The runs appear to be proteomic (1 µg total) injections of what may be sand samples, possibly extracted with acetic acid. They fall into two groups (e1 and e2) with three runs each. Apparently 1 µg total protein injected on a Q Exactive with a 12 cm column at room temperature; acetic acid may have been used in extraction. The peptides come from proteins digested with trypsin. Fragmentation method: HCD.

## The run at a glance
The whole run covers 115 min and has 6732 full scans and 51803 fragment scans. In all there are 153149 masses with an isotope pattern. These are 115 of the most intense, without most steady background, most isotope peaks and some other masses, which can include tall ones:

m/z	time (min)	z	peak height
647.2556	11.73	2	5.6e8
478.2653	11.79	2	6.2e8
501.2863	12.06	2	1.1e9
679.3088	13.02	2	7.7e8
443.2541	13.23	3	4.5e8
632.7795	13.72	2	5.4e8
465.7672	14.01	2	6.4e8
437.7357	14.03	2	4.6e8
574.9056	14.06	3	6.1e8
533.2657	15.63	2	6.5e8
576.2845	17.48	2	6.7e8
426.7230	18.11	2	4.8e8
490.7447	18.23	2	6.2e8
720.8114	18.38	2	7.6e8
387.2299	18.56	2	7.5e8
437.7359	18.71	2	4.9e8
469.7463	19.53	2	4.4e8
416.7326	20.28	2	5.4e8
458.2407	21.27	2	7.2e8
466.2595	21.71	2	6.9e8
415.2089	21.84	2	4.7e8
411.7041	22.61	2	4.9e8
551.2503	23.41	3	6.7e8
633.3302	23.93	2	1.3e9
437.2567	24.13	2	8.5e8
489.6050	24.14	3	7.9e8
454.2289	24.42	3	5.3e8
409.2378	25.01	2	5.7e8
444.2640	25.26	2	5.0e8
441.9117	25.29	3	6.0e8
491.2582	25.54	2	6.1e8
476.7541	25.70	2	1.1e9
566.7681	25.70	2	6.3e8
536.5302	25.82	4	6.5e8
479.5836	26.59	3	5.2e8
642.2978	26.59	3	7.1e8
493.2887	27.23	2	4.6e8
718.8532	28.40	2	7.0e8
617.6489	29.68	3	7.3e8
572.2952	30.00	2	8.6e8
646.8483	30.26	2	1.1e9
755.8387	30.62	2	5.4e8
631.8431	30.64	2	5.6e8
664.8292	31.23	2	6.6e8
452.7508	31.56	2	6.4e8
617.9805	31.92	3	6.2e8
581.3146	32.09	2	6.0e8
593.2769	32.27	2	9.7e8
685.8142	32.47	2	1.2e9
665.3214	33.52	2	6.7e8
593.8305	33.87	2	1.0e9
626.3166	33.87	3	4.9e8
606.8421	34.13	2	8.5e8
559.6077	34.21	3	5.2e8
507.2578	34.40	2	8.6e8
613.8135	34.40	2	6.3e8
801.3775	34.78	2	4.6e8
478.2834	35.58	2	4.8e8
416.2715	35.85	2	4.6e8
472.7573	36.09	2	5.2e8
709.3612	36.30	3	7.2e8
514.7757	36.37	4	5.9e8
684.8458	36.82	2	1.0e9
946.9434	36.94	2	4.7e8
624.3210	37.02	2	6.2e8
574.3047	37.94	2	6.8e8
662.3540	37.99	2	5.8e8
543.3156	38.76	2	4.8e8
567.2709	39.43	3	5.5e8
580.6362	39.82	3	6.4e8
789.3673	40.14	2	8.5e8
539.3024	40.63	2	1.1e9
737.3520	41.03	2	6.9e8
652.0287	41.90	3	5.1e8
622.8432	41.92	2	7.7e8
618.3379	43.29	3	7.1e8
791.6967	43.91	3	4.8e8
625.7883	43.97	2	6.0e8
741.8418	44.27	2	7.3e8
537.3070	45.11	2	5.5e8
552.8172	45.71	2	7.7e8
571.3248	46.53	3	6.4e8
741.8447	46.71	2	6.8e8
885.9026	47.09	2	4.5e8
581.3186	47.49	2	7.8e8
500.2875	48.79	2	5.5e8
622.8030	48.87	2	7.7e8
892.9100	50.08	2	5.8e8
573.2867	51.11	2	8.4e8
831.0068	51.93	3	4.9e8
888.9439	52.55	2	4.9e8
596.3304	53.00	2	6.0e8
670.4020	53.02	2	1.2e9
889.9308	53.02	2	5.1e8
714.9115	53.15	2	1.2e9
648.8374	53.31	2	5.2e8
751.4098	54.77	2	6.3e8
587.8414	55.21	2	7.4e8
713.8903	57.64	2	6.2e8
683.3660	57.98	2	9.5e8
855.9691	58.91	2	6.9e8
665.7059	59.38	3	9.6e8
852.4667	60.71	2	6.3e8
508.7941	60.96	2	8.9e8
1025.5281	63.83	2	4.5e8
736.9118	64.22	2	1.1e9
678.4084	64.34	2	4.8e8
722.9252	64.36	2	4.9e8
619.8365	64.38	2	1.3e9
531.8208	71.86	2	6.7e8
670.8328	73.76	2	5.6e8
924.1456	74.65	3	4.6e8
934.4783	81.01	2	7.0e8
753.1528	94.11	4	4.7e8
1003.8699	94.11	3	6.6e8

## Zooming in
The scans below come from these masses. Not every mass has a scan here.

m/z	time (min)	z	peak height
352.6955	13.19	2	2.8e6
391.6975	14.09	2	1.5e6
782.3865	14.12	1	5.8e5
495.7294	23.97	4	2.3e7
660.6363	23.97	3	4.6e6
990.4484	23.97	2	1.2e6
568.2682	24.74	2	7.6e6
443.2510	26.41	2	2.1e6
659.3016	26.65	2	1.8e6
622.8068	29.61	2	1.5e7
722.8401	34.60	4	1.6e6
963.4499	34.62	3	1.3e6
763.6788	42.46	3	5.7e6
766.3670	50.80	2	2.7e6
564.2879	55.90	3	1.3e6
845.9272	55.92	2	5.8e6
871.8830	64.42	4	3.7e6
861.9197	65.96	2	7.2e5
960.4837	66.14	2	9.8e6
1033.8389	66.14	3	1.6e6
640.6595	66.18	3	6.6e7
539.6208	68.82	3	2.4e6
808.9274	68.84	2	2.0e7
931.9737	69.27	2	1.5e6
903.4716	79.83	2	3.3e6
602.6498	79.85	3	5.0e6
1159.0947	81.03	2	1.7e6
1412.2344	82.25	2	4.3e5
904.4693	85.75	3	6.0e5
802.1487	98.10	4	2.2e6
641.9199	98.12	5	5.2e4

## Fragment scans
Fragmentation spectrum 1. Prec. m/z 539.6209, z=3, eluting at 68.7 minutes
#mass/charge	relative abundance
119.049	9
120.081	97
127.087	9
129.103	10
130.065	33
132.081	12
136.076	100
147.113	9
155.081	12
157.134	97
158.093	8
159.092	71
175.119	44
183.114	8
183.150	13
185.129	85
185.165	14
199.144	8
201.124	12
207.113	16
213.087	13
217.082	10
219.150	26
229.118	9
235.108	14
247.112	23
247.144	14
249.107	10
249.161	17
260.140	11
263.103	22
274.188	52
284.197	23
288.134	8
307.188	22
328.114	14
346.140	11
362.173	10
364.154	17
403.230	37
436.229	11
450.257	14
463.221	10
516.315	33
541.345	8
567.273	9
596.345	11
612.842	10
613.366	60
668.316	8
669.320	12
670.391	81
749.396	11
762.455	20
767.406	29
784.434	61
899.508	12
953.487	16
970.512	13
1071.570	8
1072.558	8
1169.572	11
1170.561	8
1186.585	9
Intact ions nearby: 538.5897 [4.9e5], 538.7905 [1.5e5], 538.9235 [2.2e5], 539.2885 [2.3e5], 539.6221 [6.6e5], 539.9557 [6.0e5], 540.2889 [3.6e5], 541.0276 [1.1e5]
Match: ALVFDTWNGPLEVR
Confidence in the match: confident
Alternative assignments: none close
Assigned peaks:
  120.081 imm F
  127.087 internal GP-CO
  155.081 internal GP
  157.134 a2+
  158.093 y1-NH3+
  159.092 imm W
  175.119 y1+
  185.129 b2+
  201.124 internal EV-CO
  217.082 internal DT
  219.150 internal VF-CO
  229.118 internal EV
  235.108 internal FD-CO
  247.144 internal VF
  260.140 internal TW-CO
  263.103 internal FD
  274.188 y2+
  284.197 b3+
  288.134 internal TW
  307.188 y5++
  346.140 internal FDT-H2O
  362.173 internal VFD
  364.154 internal FDT
  403.230 y3+
  463.221 internal VFDT
  516.315 y4+
  596.345 y5-NH3+
  613.366 y5+
  670.391 y6+
  767.406 y7-NH3+
  784.434 y7+
  953.487 y8-NH3+
  970.512 y8+
  1071.570 y9+
  1169.572 y10-NH3+
  1186.585 y10+

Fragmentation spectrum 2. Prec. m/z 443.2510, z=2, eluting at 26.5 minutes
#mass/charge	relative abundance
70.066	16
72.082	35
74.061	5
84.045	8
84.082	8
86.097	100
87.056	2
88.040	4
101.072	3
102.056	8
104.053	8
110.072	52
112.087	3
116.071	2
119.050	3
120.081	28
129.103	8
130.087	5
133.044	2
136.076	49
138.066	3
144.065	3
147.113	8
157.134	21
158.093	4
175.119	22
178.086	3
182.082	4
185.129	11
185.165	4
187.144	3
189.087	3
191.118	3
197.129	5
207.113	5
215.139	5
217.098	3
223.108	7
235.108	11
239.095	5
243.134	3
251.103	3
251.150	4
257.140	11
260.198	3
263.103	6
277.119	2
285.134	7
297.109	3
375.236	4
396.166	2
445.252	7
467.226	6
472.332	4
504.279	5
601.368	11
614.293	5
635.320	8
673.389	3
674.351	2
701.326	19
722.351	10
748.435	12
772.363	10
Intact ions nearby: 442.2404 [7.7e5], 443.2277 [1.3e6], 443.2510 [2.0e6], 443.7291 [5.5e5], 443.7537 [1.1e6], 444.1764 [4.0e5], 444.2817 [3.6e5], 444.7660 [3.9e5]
Match: HFEILAR
Confidence in the match: fairly confident
Alternative assignments: none close
Assigned peaks:
  84.045 imm E-H2O
  86.097 imm L/I
  102.056 imm E
  110.072 imm H
  112.087 imm R-NH3
  120.081 imm F
  157.134 internal LA-CO
  158.093 y1-NH3+
  175.119 y1+
  185.129 internal LA
  215.139 internal EI-CO
  243.134 internal EI
  257.140 a2+
  277.119 internal FE
  285.134 b2+
  396.166 b3-H2O+
  601.368 y5+
  748.435 y6+

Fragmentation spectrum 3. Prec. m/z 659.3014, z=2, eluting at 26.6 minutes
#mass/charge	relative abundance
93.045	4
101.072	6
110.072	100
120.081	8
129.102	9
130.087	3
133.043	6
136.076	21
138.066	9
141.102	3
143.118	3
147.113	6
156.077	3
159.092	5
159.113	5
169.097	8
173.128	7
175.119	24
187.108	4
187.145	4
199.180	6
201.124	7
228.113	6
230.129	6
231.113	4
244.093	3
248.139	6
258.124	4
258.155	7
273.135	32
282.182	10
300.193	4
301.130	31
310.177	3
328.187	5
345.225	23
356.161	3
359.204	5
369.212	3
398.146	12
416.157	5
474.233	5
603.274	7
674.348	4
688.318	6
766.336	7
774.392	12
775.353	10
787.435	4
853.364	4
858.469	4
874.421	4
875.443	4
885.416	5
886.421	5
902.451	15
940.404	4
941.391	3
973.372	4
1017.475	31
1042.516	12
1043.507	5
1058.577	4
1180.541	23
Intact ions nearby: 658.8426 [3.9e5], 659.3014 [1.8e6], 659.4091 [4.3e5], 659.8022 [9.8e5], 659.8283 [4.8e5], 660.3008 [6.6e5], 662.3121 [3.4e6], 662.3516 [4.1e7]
Match: HYDQGAWDAVR
Confidence in the match: confident
Alternative assignments: none close
Assigned peaks:
  101.072 imm Q
  110.072 imm H
  136.076 imm Y
  159.092 imm W
  175.119 y1+
  230.129 internal AW-CO
  244.093 internal DQ
  258.124 internal AW
  273.135 a2+
  301.130 b2+
  345.225 y3+
  398.146 b3-H2O+
  416.157 b3+
  774.392 y7+
  885.416 y8-NH3+
  886.421 y8-NH3+ M+1
  902.451 y8+
  1017.475 y9+
  1180.541 y10+

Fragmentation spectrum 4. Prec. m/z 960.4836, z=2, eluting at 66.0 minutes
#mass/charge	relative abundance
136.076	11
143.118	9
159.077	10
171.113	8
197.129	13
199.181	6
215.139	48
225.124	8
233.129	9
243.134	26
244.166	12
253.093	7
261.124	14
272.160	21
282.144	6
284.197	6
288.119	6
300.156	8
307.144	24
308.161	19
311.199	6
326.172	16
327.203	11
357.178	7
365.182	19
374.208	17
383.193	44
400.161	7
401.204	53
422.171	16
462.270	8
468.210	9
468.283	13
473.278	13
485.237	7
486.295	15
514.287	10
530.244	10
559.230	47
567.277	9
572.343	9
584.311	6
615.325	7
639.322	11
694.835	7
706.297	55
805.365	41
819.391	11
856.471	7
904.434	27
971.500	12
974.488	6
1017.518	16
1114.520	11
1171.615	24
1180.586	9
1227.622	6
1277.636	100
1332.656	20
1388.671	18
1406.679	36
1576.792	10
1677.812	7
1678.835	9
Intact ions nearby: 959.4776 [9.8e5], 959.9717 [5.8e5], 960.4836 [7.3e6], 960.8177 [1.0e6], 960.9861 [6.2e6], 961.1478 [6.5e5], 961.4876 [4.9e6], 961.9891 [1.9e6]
Match: EITGIEPYLVVFHDC(cam)K
Confidence in the match: confident
Alternative assignments: none close
Assigned peaks:
  136.076 imm Y
  143.118 internal GI-CO
  159.077 internal TG
  171.113 internal GI
  215.139 a2+
  225.124 b2-H2O+
  233.129 internal PY-CO
  243.134 b2+
  253.093 internal HD
  261.124 internal PY
  272.160 internal ITG
  282.144 internal GIE-H2O
  300.156 internal GIE
  307.144 y2+
  326.172 b3-H2O+
  374.208 internal PYL
  383.193 b4-H2O+
  400.161 internal FHD
  401.204 b4+
  422.171 y3+
  473.278 internal PYLV
  486.295 a5+
  514.287 b5+
  559.230 y4+
  572.343 internal PYLVV
  639.322 y10++
  694.835 y11-H2O++
  706.297 y5+
  805.365 y6+
  904.434 y7+
  1017.518 y8+
  1180.586 y9+
  1277.636 y10+
  1388.671 y11-H2O+
  1406.679 y11+
  1576.792 y13+

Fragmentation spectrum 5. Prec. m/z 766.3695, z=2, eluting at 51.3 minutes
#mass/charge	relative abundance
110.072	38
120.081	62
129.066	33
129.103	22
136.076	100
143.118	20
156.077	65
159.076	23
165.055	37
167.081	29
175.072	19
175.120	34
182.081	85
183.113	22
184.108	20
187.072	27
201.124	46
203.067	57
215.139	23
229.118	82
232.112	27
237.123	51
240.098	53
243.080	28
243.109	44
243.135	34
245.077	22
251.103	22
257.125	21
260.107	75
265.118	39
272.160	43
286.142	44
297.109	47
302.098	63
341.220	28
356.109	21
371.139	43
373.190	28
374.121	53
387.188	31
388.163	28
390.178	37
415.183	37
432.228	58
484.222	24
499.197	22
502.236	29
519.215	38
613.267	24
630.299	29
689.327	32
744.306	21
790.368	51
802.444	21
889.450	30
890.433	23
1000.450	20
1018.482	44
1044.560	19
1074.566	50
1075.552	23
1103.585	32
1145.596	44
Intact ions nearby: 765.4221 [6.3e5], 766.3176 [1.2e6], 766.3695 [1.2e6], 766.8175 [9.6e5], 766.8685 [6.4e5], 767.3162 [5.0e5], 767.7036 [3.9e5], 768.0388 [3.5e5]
Match: IDGEVEVTGIEFSH
Confidence in the match: confident
Alternative assignments: none close
Assigned peaks:
  110.072 imm H
  120.081 imm F
  156.077 y1+
  201.124 a2+
  229.118 b2+
  243.109 y2+
  272.160 internal TGI
  286.142 b3+
  302.098 internal DGE
  387.188 a4+
  390.178 y3+
  415.183 b4+
  519.215 y4+
  689.327 y6+
  790.368 y7+
  889.450 y8+
  1018.482 y9+

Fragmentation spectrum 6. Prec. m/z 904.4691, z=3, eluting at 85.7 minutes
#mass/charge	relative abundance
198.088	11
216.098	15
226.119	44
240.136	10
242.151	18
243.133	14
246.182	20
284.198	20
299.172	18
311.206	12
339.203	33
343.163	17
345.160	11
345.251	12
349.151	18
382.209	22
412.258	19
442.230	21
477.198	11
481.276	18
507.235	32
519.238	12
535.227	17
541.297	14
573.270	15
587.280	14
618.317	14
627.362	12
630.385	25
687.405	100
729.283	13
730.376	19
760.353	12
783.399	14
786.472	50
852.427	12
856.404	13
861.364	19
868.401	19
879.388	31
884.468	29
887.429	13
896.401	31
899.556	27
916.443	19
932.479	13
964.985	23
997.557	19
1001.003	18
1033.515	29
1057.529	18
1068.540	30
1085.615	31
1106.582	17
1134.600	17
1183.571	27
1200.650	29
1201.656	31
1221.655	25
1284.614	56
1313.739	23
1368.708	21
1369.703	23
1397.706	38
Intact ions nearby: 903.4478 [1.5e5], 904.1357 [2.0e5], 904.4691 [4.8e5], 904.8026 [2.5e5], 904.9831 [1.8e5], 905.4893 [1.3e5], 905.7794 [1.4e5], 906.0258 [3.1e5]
Match: FSNWPTYPQLYLDGELVGGLDVVK picked at isotope +1
Confidence in the match: confident
Alternative assignments: none close
Assigned peaks:
  246.182 y2+
  339.203 internal PQL
  343.163 internal GGLD
  345.251 y3+
  349.151 b3+
  507.235 a4+
  535.227 b4+
  587.280 internal PTYPQ
  630.385 y6+
  687.405 y7+
  730.376 internal PQLYLD
  786.472 y8+
  868.401 a7+
  896.401 b7+
  899.556 y9+
  1085.615 y11+
  1200.650 y12+
  1201.656 y12+ M+1
  1313.739 y13+

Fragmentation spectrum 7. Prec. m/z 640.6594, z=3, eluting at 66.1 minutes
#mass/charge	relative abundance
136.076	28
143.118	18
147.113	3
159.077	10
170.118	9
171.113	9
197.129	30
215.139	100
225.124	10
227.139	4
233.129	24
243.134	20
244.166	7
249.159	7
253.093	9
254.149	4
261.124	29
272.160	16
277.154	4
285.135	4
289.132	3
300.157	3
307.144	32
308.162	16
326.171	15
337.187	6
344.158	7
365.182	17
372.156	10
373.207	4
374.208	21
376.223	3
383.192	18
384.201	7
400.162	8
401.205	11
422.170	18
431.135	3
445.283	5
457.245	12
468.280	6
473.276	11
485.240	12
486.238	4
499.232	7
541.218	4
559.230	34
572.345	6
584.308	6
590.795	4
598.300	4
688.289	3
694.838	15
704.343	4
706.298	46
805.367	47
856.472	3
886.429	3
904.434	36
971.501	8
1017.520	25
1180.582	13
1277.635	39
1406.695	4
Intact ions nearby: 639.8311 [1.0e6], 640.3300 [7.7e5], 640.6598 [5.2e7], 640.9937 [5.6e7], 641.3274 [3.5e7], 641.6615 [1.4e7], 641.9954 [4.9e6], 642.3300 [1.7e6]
Same neutral mass as scan 4, at another charge and at about the same time. The peaks in common include scan 4's y3+, y4+, y5+, y6+, y7+, y8+, y9+ and y10+.
Match: EITGIEPYLVVFHDC(cam)K
Confidence in the match: confident
Alternative assignments: none close
Assigned peaks:
  136.076 imm Y
  143.118 internal GI-CO
  147.113 y1+
  159.077 internal TG
  171.113 internal GI
  215.139 a2+
  225.124 b2-H2O+
  233.129 internal PY-CO
  243.134 b2+
  249.159 internal YL-CO
  253.093 internal HD
  254.149 internal ITG-H2O
  261.124 internal PY
  272.160 internal ITG
  277.154 internal YL
  285.135 internal FH
  289.132 y2-H2O+
  300.157 internal GIE
  307.144 y2+
  326.171 b3-H2O+
  373.207 a4+
  374.208 internal PYL
  376.223 internal YLV
  383.192 b4-H2O+
  384.201 internal VFH
  400.162 internal FHD
  401.205 b4+
  422.170 y3+
  473.276 internal PYLV
  499.232 internal VFHD
  541.218 y4-H2O+
  559.230 y4+
  572.345 internal PYLVV
  590.795 y9++
  688.289 y5-H2O+
  694.838 y11-H2O++
  706.298 y5+
  805.367 y6+
  886.429 y7-H2O+
  904.434 y7+
  1017.520 y8+
  1180.582 y9+
  1277.635 y10+

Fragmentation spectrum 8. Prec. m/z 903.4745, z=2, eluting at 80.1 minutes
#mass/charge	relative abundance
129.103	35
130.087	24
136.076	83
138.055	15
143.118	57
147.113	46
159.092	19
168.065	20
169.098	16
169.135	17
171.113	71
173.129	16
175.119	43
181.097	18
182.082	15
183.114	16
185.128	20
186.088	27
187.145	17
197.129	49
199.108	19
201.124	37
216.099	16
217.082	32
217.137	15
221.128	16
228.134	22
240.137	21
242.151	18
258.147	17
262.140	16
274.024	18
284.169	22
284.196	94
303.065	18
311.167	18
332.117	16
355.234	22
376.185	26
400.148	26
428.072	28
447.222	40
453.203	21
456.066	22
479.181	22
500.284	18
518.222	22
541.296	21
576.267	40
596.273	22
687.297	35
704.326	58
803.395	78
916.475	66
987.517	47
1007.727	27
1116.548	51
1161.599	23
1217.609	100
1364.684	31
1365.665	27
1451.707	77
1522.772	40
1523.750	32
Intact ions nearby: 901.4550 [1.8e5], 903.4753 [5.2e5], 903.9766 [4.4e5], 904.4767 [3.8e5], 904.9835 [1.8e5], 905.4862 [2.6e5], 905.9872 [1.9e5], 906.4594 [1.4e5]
Match: GILASFTEAIVQEANDK
Confidence in the match: fairly confident
Alternative assignments: none close
Assigned peaks:
  129.103 y1-H2O+
  130.087 y1-NH3+
  143.118 a2+
  147.113 y1+
  171.113 b2+
  185.128 internal LA
  186.088 internal AN
  228.134 internal VQ
  262.140 y2+
  284.196 b3+
  355.234 b4+
  376.185 y3+
  447.222 y4+
  576.267 y5+
  687.297 y6-NH3+
  704.326 y6+
  803.395 y7+
  916.475 y8+
  987.517 y9+
  1116.548 y10+
  1217.609 y11+
  1364.684 y12+
  1451.707 y13+

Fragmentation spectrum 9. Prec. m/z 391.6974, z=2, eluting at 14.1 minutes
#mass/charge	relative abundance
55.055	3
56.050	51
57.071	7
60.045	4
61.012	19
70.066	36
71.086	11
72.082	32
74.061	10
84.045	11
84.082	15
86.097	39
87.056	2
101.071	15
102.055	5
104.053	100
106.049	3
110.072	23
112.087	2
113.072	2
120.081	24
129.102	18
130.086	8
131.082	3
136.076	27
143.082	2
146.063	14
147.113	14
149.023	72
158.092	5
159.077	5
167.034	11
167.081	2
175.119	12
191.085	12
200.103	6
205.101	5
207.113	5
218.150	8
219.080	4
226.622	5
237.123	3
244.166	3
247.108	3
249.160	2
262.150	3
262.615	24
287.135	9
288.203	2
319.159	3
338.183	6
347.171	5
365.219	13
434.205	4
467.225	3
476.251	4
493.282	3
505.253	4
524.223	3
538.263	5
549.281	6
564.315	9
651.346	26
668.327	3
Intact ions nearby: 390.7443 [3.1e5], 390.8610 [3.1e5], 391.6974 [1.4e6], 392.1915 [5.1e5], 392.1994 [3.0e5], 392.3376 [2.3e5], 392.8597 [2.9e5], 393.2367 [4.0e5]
Match: MSAQFAK
Confidence in the match: confident
Alternative assignments: none close
Assigned peaks:
  60.045 imm S
  84.045 imm Q-NH3
  84.082 imm K-NH3
  101.071 imm Q
  104.053 imm M
  120.081 imm F
  129.102 y1-H2O+
  130.086 y1-NH3+
  147.113 y1+
  191.085 a2+
  218.150 y2+
  219.080 b2+
  287.135 internal SAQ
  347.171 internal AQF
  365.219 y3+
  434.205 internal SAQF
  476.251 y4-NH3+
  493.282 y4+
  564.315 y5+
  651.346 y6+

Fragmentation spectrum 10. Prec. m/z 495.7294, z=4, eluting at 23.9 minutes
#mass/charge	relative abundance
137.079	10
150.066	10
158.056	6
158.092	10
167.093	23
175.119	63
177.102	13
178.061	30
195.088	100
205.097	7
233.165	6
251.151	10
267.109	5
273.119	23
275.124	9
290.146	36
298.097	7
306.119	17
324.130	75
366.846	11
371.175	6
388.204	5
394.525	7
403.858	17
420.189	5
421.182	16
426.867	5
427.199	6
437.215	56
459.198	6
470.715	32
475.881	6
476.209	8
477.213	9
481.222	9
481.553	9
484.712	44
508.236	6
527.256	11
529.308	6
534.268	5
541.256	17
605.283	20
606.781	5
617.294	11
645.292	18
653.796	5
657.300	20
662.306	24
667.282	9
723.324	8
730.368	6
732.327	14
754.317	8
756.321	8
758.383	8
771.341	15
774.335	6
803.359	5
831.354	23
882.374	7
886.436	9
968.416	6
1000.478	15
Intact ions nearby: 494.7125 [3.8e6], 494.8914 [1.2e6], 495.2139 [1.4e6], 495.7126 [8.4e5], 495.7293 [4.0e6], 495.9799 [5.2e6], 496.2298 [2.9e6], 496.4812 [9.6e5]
Match: GHEPLC(cam)HHIQNYGFDR
Confidence in the match: confident
Alternative assignments: none close
Assigned peaks:
  158.092 y1-NH3+
  167.093 a2+
  175.119 y1+
  177.102 internal GF-CO
  195.088 b2+
  205.097 internal GF
  251.151 internal HI
  267.109 internal HE
  273.119 y2-NH3+
  275.124 internal HH
  290.146 y2+
  298.097 internal C(cam)H
  306.119 b3-H2O+
  324.130 b3+
  371.175 internal PLC(cam)
  403.858 b10+++
  420.189 y3-NH3+
  421.182 b4+
  437.215 y3+
  477.213 y4-NH3+
  484.712 b8++
  508.236 internal PLC(cam)H
  534.268 b5+
  541.256 b9++
  605.283 b10++
  645.292 internal PLC(cam)HH
  653.796 b11-NH3++
  657.300 y5+
  662.306 b11++
  754.317 y6-NH3+
  771.341 y6+
  803.359 a7+
  831.354 b7+
  882.374 y7-NH3+
  968.416 b8+

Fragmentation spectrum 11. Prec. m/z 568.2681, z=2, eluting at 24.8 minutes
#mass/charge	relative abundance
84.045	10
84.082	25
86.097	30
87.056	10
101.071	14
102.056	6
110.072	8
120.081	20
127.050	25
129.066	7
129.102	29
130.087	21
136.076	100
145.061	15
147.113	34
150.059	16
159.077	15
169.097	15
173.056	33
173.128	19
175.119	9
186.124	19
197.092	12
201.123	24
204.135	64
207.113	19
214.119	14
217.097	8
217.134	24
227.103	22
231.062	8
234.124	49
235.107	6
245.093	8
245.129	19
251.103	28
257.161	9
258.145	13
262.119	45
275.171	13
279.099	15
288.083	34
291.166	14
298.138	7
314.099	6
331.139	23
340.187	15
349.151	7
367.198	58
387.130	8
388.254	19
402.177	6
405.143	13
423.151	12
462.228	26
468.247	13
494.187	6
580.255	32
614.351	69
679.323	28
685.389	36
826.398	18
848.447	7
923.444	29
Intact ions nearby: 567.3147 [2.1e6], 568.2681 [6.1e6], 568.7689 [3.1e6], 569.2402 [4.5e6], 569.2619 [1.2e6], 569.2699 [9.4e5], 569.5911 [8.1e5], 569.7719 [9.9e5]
Match: GDDYAPELQK
Confidence in the match: confident
Alternative assignments: none close
Assigned peaks:
  84.045 imm E-H2O
  84.082 imm K-NH3
  86.097 imm L/I
  101.071 imm Q
  102.056 imm E
  129.102 y1-H2O+
  130.087 y1-NH3+
  136.076 imm Y
  145.061 a2+
  147.113 y1+
  173.056 b2+
  257.161 y2-H2O+
  258.145 y2-NH3+
  275.171 y2+
  288.083 b3+
  298.138 internal APE
  340.187 internal PEL
  388.254 y3+
  468.247 internal PELQ
  614.351 y5+
  685.389 y6+
  848.447 y7+

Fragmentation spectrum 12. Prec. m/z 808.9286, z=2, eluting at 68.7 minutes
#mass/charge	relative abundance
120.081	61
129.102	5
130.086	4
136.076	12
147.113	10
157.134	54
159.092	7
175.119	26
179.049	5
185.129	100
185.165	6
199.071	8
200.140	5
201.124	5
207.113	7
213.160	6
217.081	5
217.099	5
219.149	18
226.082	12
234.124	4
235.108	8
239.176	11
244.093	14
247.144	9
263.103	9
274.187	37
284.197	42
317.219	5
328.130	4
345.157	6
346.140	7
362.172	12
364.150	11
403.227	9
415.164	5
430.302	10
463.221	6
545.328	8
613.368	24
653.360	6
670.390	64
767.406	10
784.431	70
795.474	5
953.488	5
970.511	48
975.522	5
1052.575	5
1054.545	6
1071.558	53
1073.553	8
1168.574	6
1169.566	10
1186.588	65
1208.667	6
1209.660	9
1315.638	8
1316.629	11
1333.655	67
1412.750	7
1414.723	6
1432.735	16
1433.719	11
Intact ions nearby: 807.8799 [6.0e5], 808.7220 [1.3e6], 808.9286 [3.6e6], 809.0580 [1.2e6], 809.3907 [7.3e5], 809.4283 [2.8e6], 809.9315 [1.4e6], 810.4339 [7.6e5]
The same neutral mass as scan 1, in a different charge state and at about the same time. The peaks in common include scan 1's y2+, y3+, y5+, y6+, y7+, y8+, y9+ and y10+.
Match: ALVFDTWNGPLEVR
Confidence in the match: confident
Alternative assignments: none close
Assigned peaks:
  120.081 imm F
  157.134 a2+
  159.092 imm W
  175.119 y1+
  185.129 b2+
  185.165 internal LV-CO
  199.071 internal DT-H2O
  213.160 internal LV
  217.081 internal DT
  219.149 internal VF-CO
  235.108 internal FD-CO
  247.144 internal VF
  263.103 internal FD
  274.187 y2+
  284.197 b3+
  346.140 internal FDT-H2O
  362.172 internal VFD
  364.150 internal FDT
  403.227 y3+
  463.221 internal VFDT
  613.368 y5+
  653.360 y6-NH3+
  670.390 y6+
  767.406 y7-NH3+
  784.431 y7+
  953.488 y8-NH3+
  970.511 y8+
  1071.558 y9+
  1168.574 y10-H2O+
  1169.566 y10-NH3+
  1186.588 y10+
  1315.638 y11-H2O+
  1316.629 y11-NH3+
  1333.655 y11+
  1414.723 y12-H2O+
  1432.735 y12+
Probable second peptide in the scan: ENFSDTGNFGFGVQEHIDLGIK [z=3] - y1+ 147.113, b2+ 244.093, y3+ 317.219, y4+ 430.302, y5+ 545.328, y7+ 795.474, y9+ 1052.575, y11+ 1208.667, y13+ 1412.750

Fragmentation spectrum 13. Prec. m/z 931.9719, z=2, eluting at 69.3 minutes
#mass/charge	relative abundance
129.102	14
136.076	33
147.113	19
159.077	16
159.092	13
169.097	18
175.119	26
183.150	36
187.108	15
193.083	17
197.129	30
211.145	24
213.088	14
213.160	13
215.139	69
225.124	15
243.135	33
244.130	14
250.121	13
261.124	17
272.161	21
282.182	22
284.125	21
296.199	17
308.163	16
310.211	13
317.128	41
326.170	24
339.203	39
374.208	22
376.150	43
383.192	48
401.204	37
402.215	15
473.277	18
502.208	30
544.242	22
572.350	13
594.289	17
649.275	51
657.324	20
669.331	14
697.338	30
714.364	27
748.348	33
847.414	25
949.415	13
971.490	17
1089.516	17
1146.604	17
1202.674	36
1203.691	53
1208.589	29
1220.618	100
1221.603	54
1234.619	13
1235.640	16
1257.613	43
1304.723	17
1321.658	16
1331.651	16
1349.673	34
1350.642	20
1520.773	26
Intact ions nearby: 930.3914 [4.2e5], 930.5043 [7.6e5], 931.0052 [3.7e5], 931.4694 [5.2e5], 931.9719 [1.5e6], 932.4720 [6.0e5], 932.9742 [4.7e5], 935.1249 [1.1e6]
Relative to scan 4, this peptide measures about 57.02 Da lighter. Shared peaks include that scan's b2+ and b4+. Moved by the same mass: that scan's y2+ to 250.121, y4+ to 502.208, y5+ to 649.275, y6+ to 748.348, y7+ to 847.414.
Match: EITGIEPYLVVFHDCK
Confidence in the match: confident
Alternative assignments: none close
Assigned peaks:
  129.102 y1-H2O+
  136.076 imm Y
  147.113 y1+
  215.139 a2+
  225.124 b2-H2O+
  243.135 b2+
  250.121 y2+
  272.161 internal ITG
  326.170 b3-H2O+
  374.208 internal PYL
  383.192 b4-H2O+
  401.204 b4+
  473.277 internal PYLV
  502.208 y4+
  649.275 y5+
  748.348 y6+
  847.414 y7+
  1220.618 y10+
  1331.651 y11-H2O+
  1349.673 y11+

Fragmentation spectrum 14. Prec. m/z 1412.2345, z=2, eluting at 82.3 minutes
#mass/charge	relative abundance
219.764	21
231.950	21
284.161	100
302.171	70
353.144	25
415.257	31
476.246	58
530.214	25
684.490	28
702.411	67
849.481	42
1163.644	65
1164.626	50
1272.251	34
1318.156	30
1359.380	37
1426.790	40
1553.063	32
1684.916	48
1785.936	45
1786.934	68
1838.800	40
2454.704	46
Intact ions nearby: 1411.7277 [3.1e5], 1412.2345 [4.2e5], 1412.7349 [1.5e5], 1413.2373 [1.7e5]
Match: STLIYDGSSLTSATYVSNLFLLNQSK picked at isotope +1
Confidence in the match: fairly confident
Alternative assignments: none close
Assigned peaks:
  284.161 b3-H2O+
  302.171 b3+
  415.257 b4+
  476.246 y4+
  702.411 y6+
  849.481 y7+
  1163.644 y10+
  1785.936 y16+
  1786.934 y16+ M+1

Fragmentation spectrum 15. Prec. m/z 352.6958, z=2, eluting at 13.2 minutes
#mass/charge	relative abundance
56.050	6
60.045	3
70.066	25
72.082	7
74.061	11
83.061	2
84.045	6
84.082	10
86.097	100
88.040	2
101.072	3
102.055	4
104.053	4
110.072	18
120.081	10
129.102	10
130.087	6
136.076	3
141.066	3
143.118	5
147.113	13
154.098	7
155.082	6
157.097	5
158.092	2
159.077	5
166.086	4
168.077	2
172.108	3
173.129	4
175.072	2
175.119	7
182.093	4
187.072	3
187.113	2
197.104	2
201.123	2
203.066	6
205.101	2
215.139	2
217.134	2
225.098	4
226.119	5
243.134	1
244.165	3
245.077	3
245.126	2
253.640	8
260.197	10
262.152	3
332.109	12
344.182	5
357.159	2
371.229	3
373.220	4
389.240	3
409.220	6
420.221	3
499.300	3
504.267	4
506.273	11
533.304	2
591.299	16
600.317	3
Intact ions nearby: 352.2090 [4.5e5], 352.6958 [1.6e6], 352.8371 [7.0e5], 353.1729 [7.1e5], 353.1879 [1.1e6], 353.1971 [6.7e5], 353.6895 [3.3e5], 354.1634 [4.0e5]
Match: unknown

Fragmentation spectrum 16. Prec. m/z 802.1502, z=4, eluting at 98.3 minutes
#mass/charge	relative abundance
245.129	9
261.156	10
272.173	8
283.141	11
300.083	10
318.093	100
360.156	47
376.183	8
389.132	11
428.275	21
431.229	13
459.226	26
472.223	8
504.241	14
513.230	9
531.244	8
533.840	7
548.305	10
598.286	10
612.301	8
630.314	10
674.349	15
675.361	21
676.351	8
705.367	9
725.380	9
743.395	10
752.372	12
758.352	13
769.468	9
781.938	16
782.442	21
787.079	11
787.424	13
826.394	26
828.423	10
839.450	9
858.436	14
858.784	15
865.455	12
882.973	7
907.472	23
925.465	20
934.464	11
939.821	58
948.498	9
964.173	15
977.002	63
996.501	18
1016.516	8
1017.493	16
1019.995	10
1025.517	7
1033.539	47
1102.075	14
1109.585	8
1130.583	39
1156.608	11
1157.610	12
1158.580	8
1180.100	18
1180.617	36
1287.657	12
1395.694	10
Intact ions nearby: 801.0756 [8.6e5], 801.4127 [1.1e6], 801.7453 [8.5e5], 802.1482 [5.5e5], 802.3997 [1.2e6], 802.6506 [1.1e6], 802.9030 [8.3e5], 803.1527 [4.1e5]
Match: SDDAPFDVVGHLGMSDYFGEIALLLDRPR
Confidence in the match: confident
Alternative assignments: none close
Assigned peaks:
  245.129 internal PF
  272.173 y2+
  300.083 b3-H2O+
  318.093 b3+
  360.156 internal PFD
  389.132 b4+
  428.275 y3+
  459.226 internal PFDV
  533.840 y9++
  769.468 y6+
  781.938 y13++
  782.442 y13++ M+1
  787.079 y21+++
  839.450 y14++
  858.436 y23+++
  882.973 y15++
  907.472 y24+++
  939.821 y25+++
  948.498 y16++
  977.002 y17++
  1033.539 y18++
  1102.075 y19++
  1130.583 y20++
  1180.100 y21++

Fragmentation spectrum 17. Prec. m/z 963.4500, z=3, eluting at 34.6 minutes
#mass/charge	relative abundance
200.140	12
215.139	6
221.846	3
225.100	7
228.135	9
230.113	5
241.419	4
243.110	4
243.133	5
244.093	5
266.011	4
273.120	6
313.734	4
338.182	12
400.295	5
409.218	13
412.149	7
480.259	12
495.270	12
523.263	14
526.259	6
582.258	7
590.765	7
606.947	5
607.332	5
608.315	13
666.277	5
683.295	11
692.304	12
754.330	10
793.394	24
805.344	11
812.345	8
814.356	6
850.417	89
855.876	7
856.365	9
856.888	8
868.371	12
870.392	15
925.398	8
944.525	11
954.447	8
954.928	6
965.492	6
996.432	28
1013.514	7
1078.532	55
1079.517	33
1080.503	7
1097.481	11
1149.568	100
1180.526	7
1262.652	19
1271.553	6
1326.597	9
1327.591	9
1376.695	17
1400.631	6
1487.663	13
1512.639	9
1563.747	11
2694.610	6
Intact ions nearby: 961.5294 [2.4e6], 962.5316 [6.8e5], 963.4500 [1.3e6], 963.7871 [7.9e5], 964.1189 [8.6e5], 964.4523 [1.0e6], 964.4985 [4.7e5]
Match: TGNIHC(cam)ANGATTQGENIADLGGQQAAYR
Confidence in the match: confident
Alternative assignments: none close
Assigned peaks:
  200.140 internal NI-CO
  228.135 internal NI
  230.113 internal TQ
  243.110 internal ANG
  244.093 internal EN
  273.120 b3+
  338.182 y2+
  409.218 y3+
  480.259 y4+
  495.270 a5+
  523.263 b5+
  590.765 b12-H2O++
  608.315 y5+
  683.295 b6+
  692.304 b14++
  754.330 b7+
  793.394 y7+
  805.344 b16-NH3++
  850.417 y8+
  868.371 b8+
  870.392 b17++
  925.398 b9+
  996.432 b10+
  1078.532 y10+
  1097.481 b11+
  1149.568 y11+
  1180.526 b12-H2O+
  1262.652 y12+
  1326.597 b13+
  1327.591 b13+ M+1
  1376.695 y13+
  1512.639 b15+

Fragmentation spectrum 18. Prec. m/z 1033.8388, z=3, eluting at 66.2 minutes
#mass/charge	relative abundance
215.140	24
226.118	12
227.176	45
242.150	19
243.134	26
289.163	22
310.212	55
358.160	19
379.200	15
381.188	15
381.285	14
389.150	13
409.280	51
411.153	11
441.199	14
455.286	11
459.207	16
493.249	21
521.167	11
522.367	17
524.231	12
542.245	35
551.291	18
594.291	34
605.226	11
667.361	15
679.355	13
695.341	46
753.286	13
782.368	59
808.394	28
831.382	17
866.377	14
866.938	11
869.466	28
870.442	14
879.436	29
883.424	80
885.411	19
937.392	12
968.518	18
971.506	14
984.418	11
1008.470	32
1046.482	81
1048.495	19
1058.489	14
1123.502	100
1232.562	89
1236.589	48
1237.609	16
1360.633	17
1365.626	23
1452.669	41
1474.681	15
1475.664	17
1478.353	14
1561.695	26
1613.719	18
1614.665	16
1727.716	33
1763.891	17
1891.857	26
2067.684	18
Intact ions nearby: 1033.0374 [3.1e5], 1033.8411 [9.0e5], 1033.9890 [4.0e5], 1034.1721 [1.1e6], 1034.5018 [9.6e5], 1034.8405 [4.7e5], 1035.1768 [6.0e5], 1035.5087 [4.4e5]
Match: IEDTTPLVVLQGNSASNQWYTSTTNTMK
Confidence in the match: confident
Alternative assignments: none close
Assigned peaks:
  215.140 a2+
  242.150 internal LQ
  243.134 b2+
  310.212 internal PLV
  358.160 b3+
  379.200 y3+
  409.280 internal PLVV
  441.199 b4-H2O+
  459.207 b4+
  493.249 y4+
  522.367 internal PLVVL
  542.245 b5-H2O+
  594.291 y5+
  695.341 y6+
  782.368 y7+
  869.466 b8+
  883.424 y8+
  937.392 y17-NH3++
  968.518 b9+
  1046.482 y9+
  1232.562 y10+
  1360.633 y11+
  1474.681 y12+
  1561.695 y13+

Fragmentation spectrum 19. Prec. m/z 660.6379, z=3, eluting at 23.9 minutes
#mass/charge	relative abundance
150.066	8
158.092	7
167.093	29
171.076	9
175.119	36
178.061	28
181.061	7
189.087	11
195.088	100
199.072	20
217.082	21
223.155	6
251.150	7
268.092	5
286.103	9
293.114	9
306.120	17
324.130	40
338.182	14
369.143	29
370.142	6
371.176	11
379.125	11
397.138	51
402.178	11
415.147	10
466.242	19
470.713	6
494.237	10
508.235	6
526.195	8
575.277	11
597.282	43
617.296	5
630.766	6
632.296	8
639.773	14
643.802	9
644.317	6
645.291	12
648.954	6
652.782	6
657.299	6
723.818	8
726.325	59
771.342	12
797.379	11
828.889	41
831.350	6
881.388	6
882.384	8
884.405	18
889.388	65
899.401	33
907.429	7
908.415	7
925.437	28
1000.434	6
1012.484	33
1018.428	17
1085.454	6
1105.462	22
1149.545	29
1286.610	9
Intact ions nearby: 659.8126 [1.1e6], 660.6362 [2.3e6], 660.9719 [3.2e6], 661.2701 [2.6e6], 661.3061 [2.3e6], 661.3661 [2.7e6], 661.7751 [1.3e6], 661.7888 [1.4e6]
Same neutral mass as scan 10, at another charge and at about the same time. Recurring here: scan 10's b2+, b3+, b7+, y1+, y5+ and y6+.
Match: GHEPLC(cam)HHIQNYGFDR
Confidence in the match: confident
Alternative assignments: none close
Assigned peaks:
  158.092 y1-NH3+
  167.093 a2+
  175.119 y1+
  195.088 b2+
  223.155 internal HI-CO
  251.150 internal HI
  306.120 b3-H2O+
  324.130 b3+
  371.176 internal PLC(cam)
  494.237 y4+
  508.235 internal PLC(cam)H
  575.277 y9++
  643.802 y10++
  645.291 internal PLC(cam)HH
  657.299 y5+
  723.818 y11++
  771.342 y6+
  828.889 y13++
  831.350 b7+
  881.388 y7-H2O+
  884.405 y14-H2O++
  899.401 y7+
  1012.484 y8+
  1149.545 y9+
  1286.610 y10+
Probable second peptide in the scan: ESSEYEMQYR [z=2] - b2+ 217.082, y2+ 338.182, y3+ 466.242, y4+ 597.282, y5+ 726.325, y6+ 889.388, y7+ 1018.428, y8+ 1105.462

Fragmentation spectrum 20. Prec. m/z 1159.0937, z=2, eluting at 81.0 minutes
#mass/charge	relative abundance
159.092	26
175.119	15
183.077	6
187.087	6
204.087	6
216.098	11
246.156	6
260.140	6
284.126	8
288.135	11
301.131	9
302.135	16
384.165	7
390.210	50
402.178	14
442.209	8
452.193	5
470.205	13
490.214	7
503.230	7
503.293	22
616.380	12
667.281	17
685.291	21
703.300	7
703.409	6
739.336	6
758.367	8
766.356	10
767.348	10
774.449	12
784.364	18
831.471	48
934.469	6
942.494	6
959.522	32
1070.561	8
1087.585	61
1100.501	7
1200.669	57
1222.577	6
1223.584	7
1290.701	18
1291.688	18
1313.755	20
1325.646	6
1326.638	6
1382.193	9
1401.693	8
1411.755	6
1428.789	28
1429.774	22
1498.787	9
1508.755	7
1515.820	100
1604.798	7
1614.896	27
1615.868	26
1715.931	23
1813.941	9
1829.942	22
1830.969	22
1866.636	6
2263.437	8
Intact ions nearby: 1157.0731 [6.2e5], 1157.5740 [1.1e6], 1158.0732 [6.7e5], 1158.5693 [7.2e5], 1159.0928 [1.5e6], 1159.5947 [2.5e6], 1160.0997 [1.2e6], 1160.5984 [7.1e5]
Match: EATWNTVSDIIQQGGTIIGSAR
Confidence in the match: confident
Alternative assignments: none close
Assigned peaks:
  159.092 imm W
  175.119 y1+
  183.077 b2-H2O+
  216.098 internal NT
  246.156 y2+
  260.140 internal TW-CO
  284.126 b3-H2O+
  288.135 internal TW
  301.131 internal WN
  302.135 b3+
  384.165 internal TWN-H2O
  390.210 y4+
  402.178 internal TWN
  470.205 b4-H2O+
  503.293 y5+
  616.380 y6+
  685.291 b6-H2O+
  703.300 b6+
  774.449 y8+
  784.364 b7-H2O+
  831.471 y9+
  942.494 y10-NH3+
  959.522 y10+
  1070.561 y11-NH3+
  1087.585 y11+
  1100.501 b10-NH3+
  1200.669 y12+
  1313.755 y13+
  1411.755 y14-NH3+
  1428.789 y14+
  1498.787 y15-NH3+
  1515.820 y15+
  1614.896 y16+
  1715.931 y17+

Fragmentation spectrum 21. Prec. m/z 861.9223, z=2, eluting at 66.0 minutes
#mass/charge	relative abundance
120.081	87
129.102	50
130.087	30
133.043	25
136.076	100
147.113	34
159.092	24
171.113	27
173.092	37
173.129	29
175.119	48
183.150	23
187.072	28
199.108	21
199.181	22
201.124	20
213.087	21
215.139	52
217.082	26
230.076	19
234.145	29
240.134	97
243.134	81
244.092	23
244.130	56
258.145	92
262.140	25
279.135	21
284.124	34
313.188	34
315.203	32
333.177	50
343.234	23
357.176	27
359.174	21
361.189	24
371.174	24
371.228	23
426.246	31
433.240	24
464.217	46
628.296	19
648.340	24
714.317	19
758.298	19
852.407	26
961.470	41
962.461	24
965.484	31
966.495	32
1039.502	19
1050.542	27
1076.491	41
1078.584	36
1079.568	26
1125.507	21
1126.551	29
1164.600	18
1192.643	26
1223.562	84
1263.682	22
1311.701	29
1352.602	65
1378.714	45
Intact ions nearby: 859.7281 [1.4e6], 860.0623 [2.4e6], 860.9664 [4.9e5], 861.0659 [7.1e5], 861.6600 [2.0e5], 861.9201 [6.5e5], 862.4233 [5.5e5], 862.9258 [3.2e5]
Match: GSILEFDTPDALMADK
Confidence in the match: confident
Alternative assignments: none close
Assigned peaks:
  120.081 imm F
  129.102 y1-H2O+
  130.087 y1-NH3+
  147.113 y1+
  240.134 b3-H2O+
  244.130 y2-H2O+
  258.145 b3+
  262.140 y2+
  284.124 internal PDA
  333.177 y3+
  343.234 a4+
  371.228 b4+
  464.217 y4+
  648.340 y6+
  961.470 y9+
  1076.491 y10+
  1223.562 y11+
  1352.602 y12+

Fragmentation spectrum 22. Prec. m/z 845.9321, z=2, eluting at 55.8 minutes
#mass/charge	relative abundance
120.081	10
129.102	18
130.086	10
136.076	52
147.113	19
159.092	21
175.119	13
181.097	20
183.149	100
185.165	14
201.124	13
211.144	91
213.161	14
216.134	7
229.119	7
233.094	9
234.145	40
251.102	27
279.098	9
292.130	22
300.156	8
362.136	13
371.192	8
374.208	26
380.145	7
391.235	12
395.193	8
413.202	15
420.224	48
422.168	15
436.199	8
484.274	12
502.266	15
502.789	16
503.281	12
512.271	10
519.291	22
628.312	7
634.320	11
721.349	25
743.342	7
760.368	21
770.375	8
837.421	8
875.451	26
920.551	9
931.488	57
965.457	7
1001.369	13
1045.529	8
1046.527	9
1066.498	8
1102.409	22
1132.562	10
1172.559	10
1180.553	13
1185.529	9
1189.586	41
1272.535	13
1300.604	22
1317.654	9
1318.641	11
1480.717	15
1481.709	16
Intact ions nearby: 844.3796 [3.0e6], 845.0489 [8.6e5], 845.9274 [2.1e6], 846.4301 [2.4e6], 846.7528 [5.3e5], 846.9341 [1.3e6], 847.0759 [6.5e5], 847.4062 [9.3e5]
Match: PLYQGSNPISDVWSK
Confidence in the match: confident
Alternative assignments: none close
Assigned peaks:
  129.102 y1-H2O+
  130.086 y1-NH3+
  136.076 imm Y
  147.113 y1+
  159.092 imm W
  183.149 a2+
  201.124 internal IS
  211.144 b2+
  216.134 y2-H2O+
  234.145 y2+
  292.130 internal YQ
  374.208 b3+
  413.202 internal PISD
  420.224 y3+
  502.266 b4+
  512.271 internal PISDV
  519.291 y4+
  628.312 b6-H2O+
  634.320 y5+
  721.349 y6+
  743.342 b7-NH3+
  760.368 b7+
  837.421 precursor-NH3++
  931.488 y8+
  1045.529 y9+
  1046.527 y9+ M+1
  1132.562 y10+
  1172.559 b11+
  1189.586 y11+
  1317.654 y12+
  1480.717 y13+
  1481.709 y13+ M+1

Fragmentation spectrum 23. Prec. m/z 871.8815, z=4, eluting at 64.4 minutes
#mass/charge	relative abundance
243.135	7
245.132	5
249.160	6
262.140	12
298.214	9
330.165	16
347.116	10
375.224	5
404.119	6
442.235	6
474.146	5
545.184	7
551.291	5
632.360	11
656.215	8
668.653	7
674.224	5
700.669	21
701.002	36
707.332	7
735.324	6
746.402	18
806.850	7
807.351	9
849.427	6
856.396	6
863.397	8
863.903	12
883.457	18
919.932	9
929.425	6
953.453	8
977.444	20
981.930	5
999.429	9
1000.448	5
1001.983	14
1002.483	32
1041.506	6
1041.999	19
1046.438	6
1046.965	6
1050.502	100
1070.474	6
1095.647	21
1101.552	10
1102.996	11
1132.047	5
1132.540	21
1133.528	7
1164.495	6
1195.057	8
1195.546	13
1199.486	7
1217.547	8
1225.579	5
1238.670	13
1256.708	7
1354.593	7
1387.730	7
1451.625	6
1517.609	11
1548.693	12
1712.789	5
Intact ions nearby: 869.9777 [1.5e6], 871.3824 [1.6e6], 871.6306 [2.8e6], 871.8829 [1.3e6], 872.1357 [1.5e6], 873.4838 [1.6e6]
Match: SLEADDN(deam)EC(cam)WYPPGHGNFYEAFHNSGLLDK picked at isotope +1
Confidence in the match: tentative
Alternative assignments: SLEADDNEC(cam)WYPPGHGNFYEAFHNSGLLDK picked at isotope +2, tentative
The 1 Da shift has two readings: isotope or deamidation.
Assigned peaks under the best match:
  262.140 y2+
  330.165 b3+
  375.224 y3+
  442.235 y8++
  551.291 y10++
  632.360 y6+
  700.669 y19+++
  701.002 y19+++ M+1
  746.402 y7+
  856.396 y15++
  883.457 y8+
  953.453 y17++
  1001.983 y18++
  1002.483 y18++ M+1
  1041.506 y19-H2O++
  1041.999 y19-NH3++
  1050.502 y19++
  1101.552 y10+
  1132.047 y20++
  1132.540 y20++ M+1

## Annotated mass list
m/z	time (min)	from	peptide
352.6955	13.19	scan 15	no label
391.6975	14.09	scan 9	MSAQFAK
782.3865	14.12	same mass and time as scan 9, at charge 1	MSAQFAK
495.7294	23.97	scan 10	GHEPLC(cam)HHIQNYGFDR
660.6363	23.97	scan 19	GHEPLC(cam)HHIQNYGFDR
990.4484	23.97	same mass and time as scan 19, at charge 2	GHEPLC(cam)HHIQNYGFDR
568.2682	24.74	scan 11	GDDYAPELQK
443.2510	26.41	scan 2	HFEILAR
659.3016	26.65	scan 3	HYDQGAWDAVR
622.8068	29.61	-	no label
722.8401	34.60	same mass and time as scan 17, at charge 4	TGNIHC(cam)ANGATTQGENIADLGGQQAAYR
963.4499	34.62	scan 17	TGNIHC(cam)ANGATTQGENIADLGGQQAAYR
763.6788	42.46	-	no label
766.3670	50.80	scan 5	IDGEVEVTGIEFSH
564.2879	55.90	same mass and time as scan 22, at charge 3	PLYQGSNPISDVWSK
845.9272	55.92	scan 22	PLYQGSNPISDVWSK
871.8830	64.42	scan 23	SLEADDN(deam)EC(cam)WYPPGHGNFYEAFHNSGLLDK picked at isotope +1 (uncertain)
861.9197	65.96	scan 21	GSILEFDTPDALMADK
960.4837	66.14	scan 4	EITGIEPYLVVFHDC(cam)K
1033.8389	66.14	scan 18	IEDTTPLVVLQGNSASNQWYTSTTNTMK
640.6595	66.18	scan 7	EITGIEPYLVVFHDC(cam)K
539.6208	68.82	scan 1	ALVFDTWNGPLEVR
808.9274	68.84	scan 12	ALVFDTWNGPLEVR
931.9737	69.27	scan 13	EITGIEPYLVVFHDCK
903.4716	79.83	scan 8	GILASFTEAIVQEANDK
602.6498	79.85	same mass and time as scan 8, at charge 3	GILASFTEAIVQEANDK
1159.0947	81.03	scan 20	EATWNTVSDIIQQGGTIIGSAR
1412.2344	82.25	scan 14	STLIYDGSSLTSATYVSNLFLLNQSK picked at isotope +1
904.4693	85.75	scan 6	FSNWPTYPQLYLDGELVGGLDVVK picked at isotope +1
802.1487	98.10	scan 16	SDDAPFDVVGHLGMSDYFGEIALLLDRPR
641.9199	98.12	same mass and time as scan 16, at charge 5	SDDAPFDVVGHLGMSDYFGEIALLLDRPR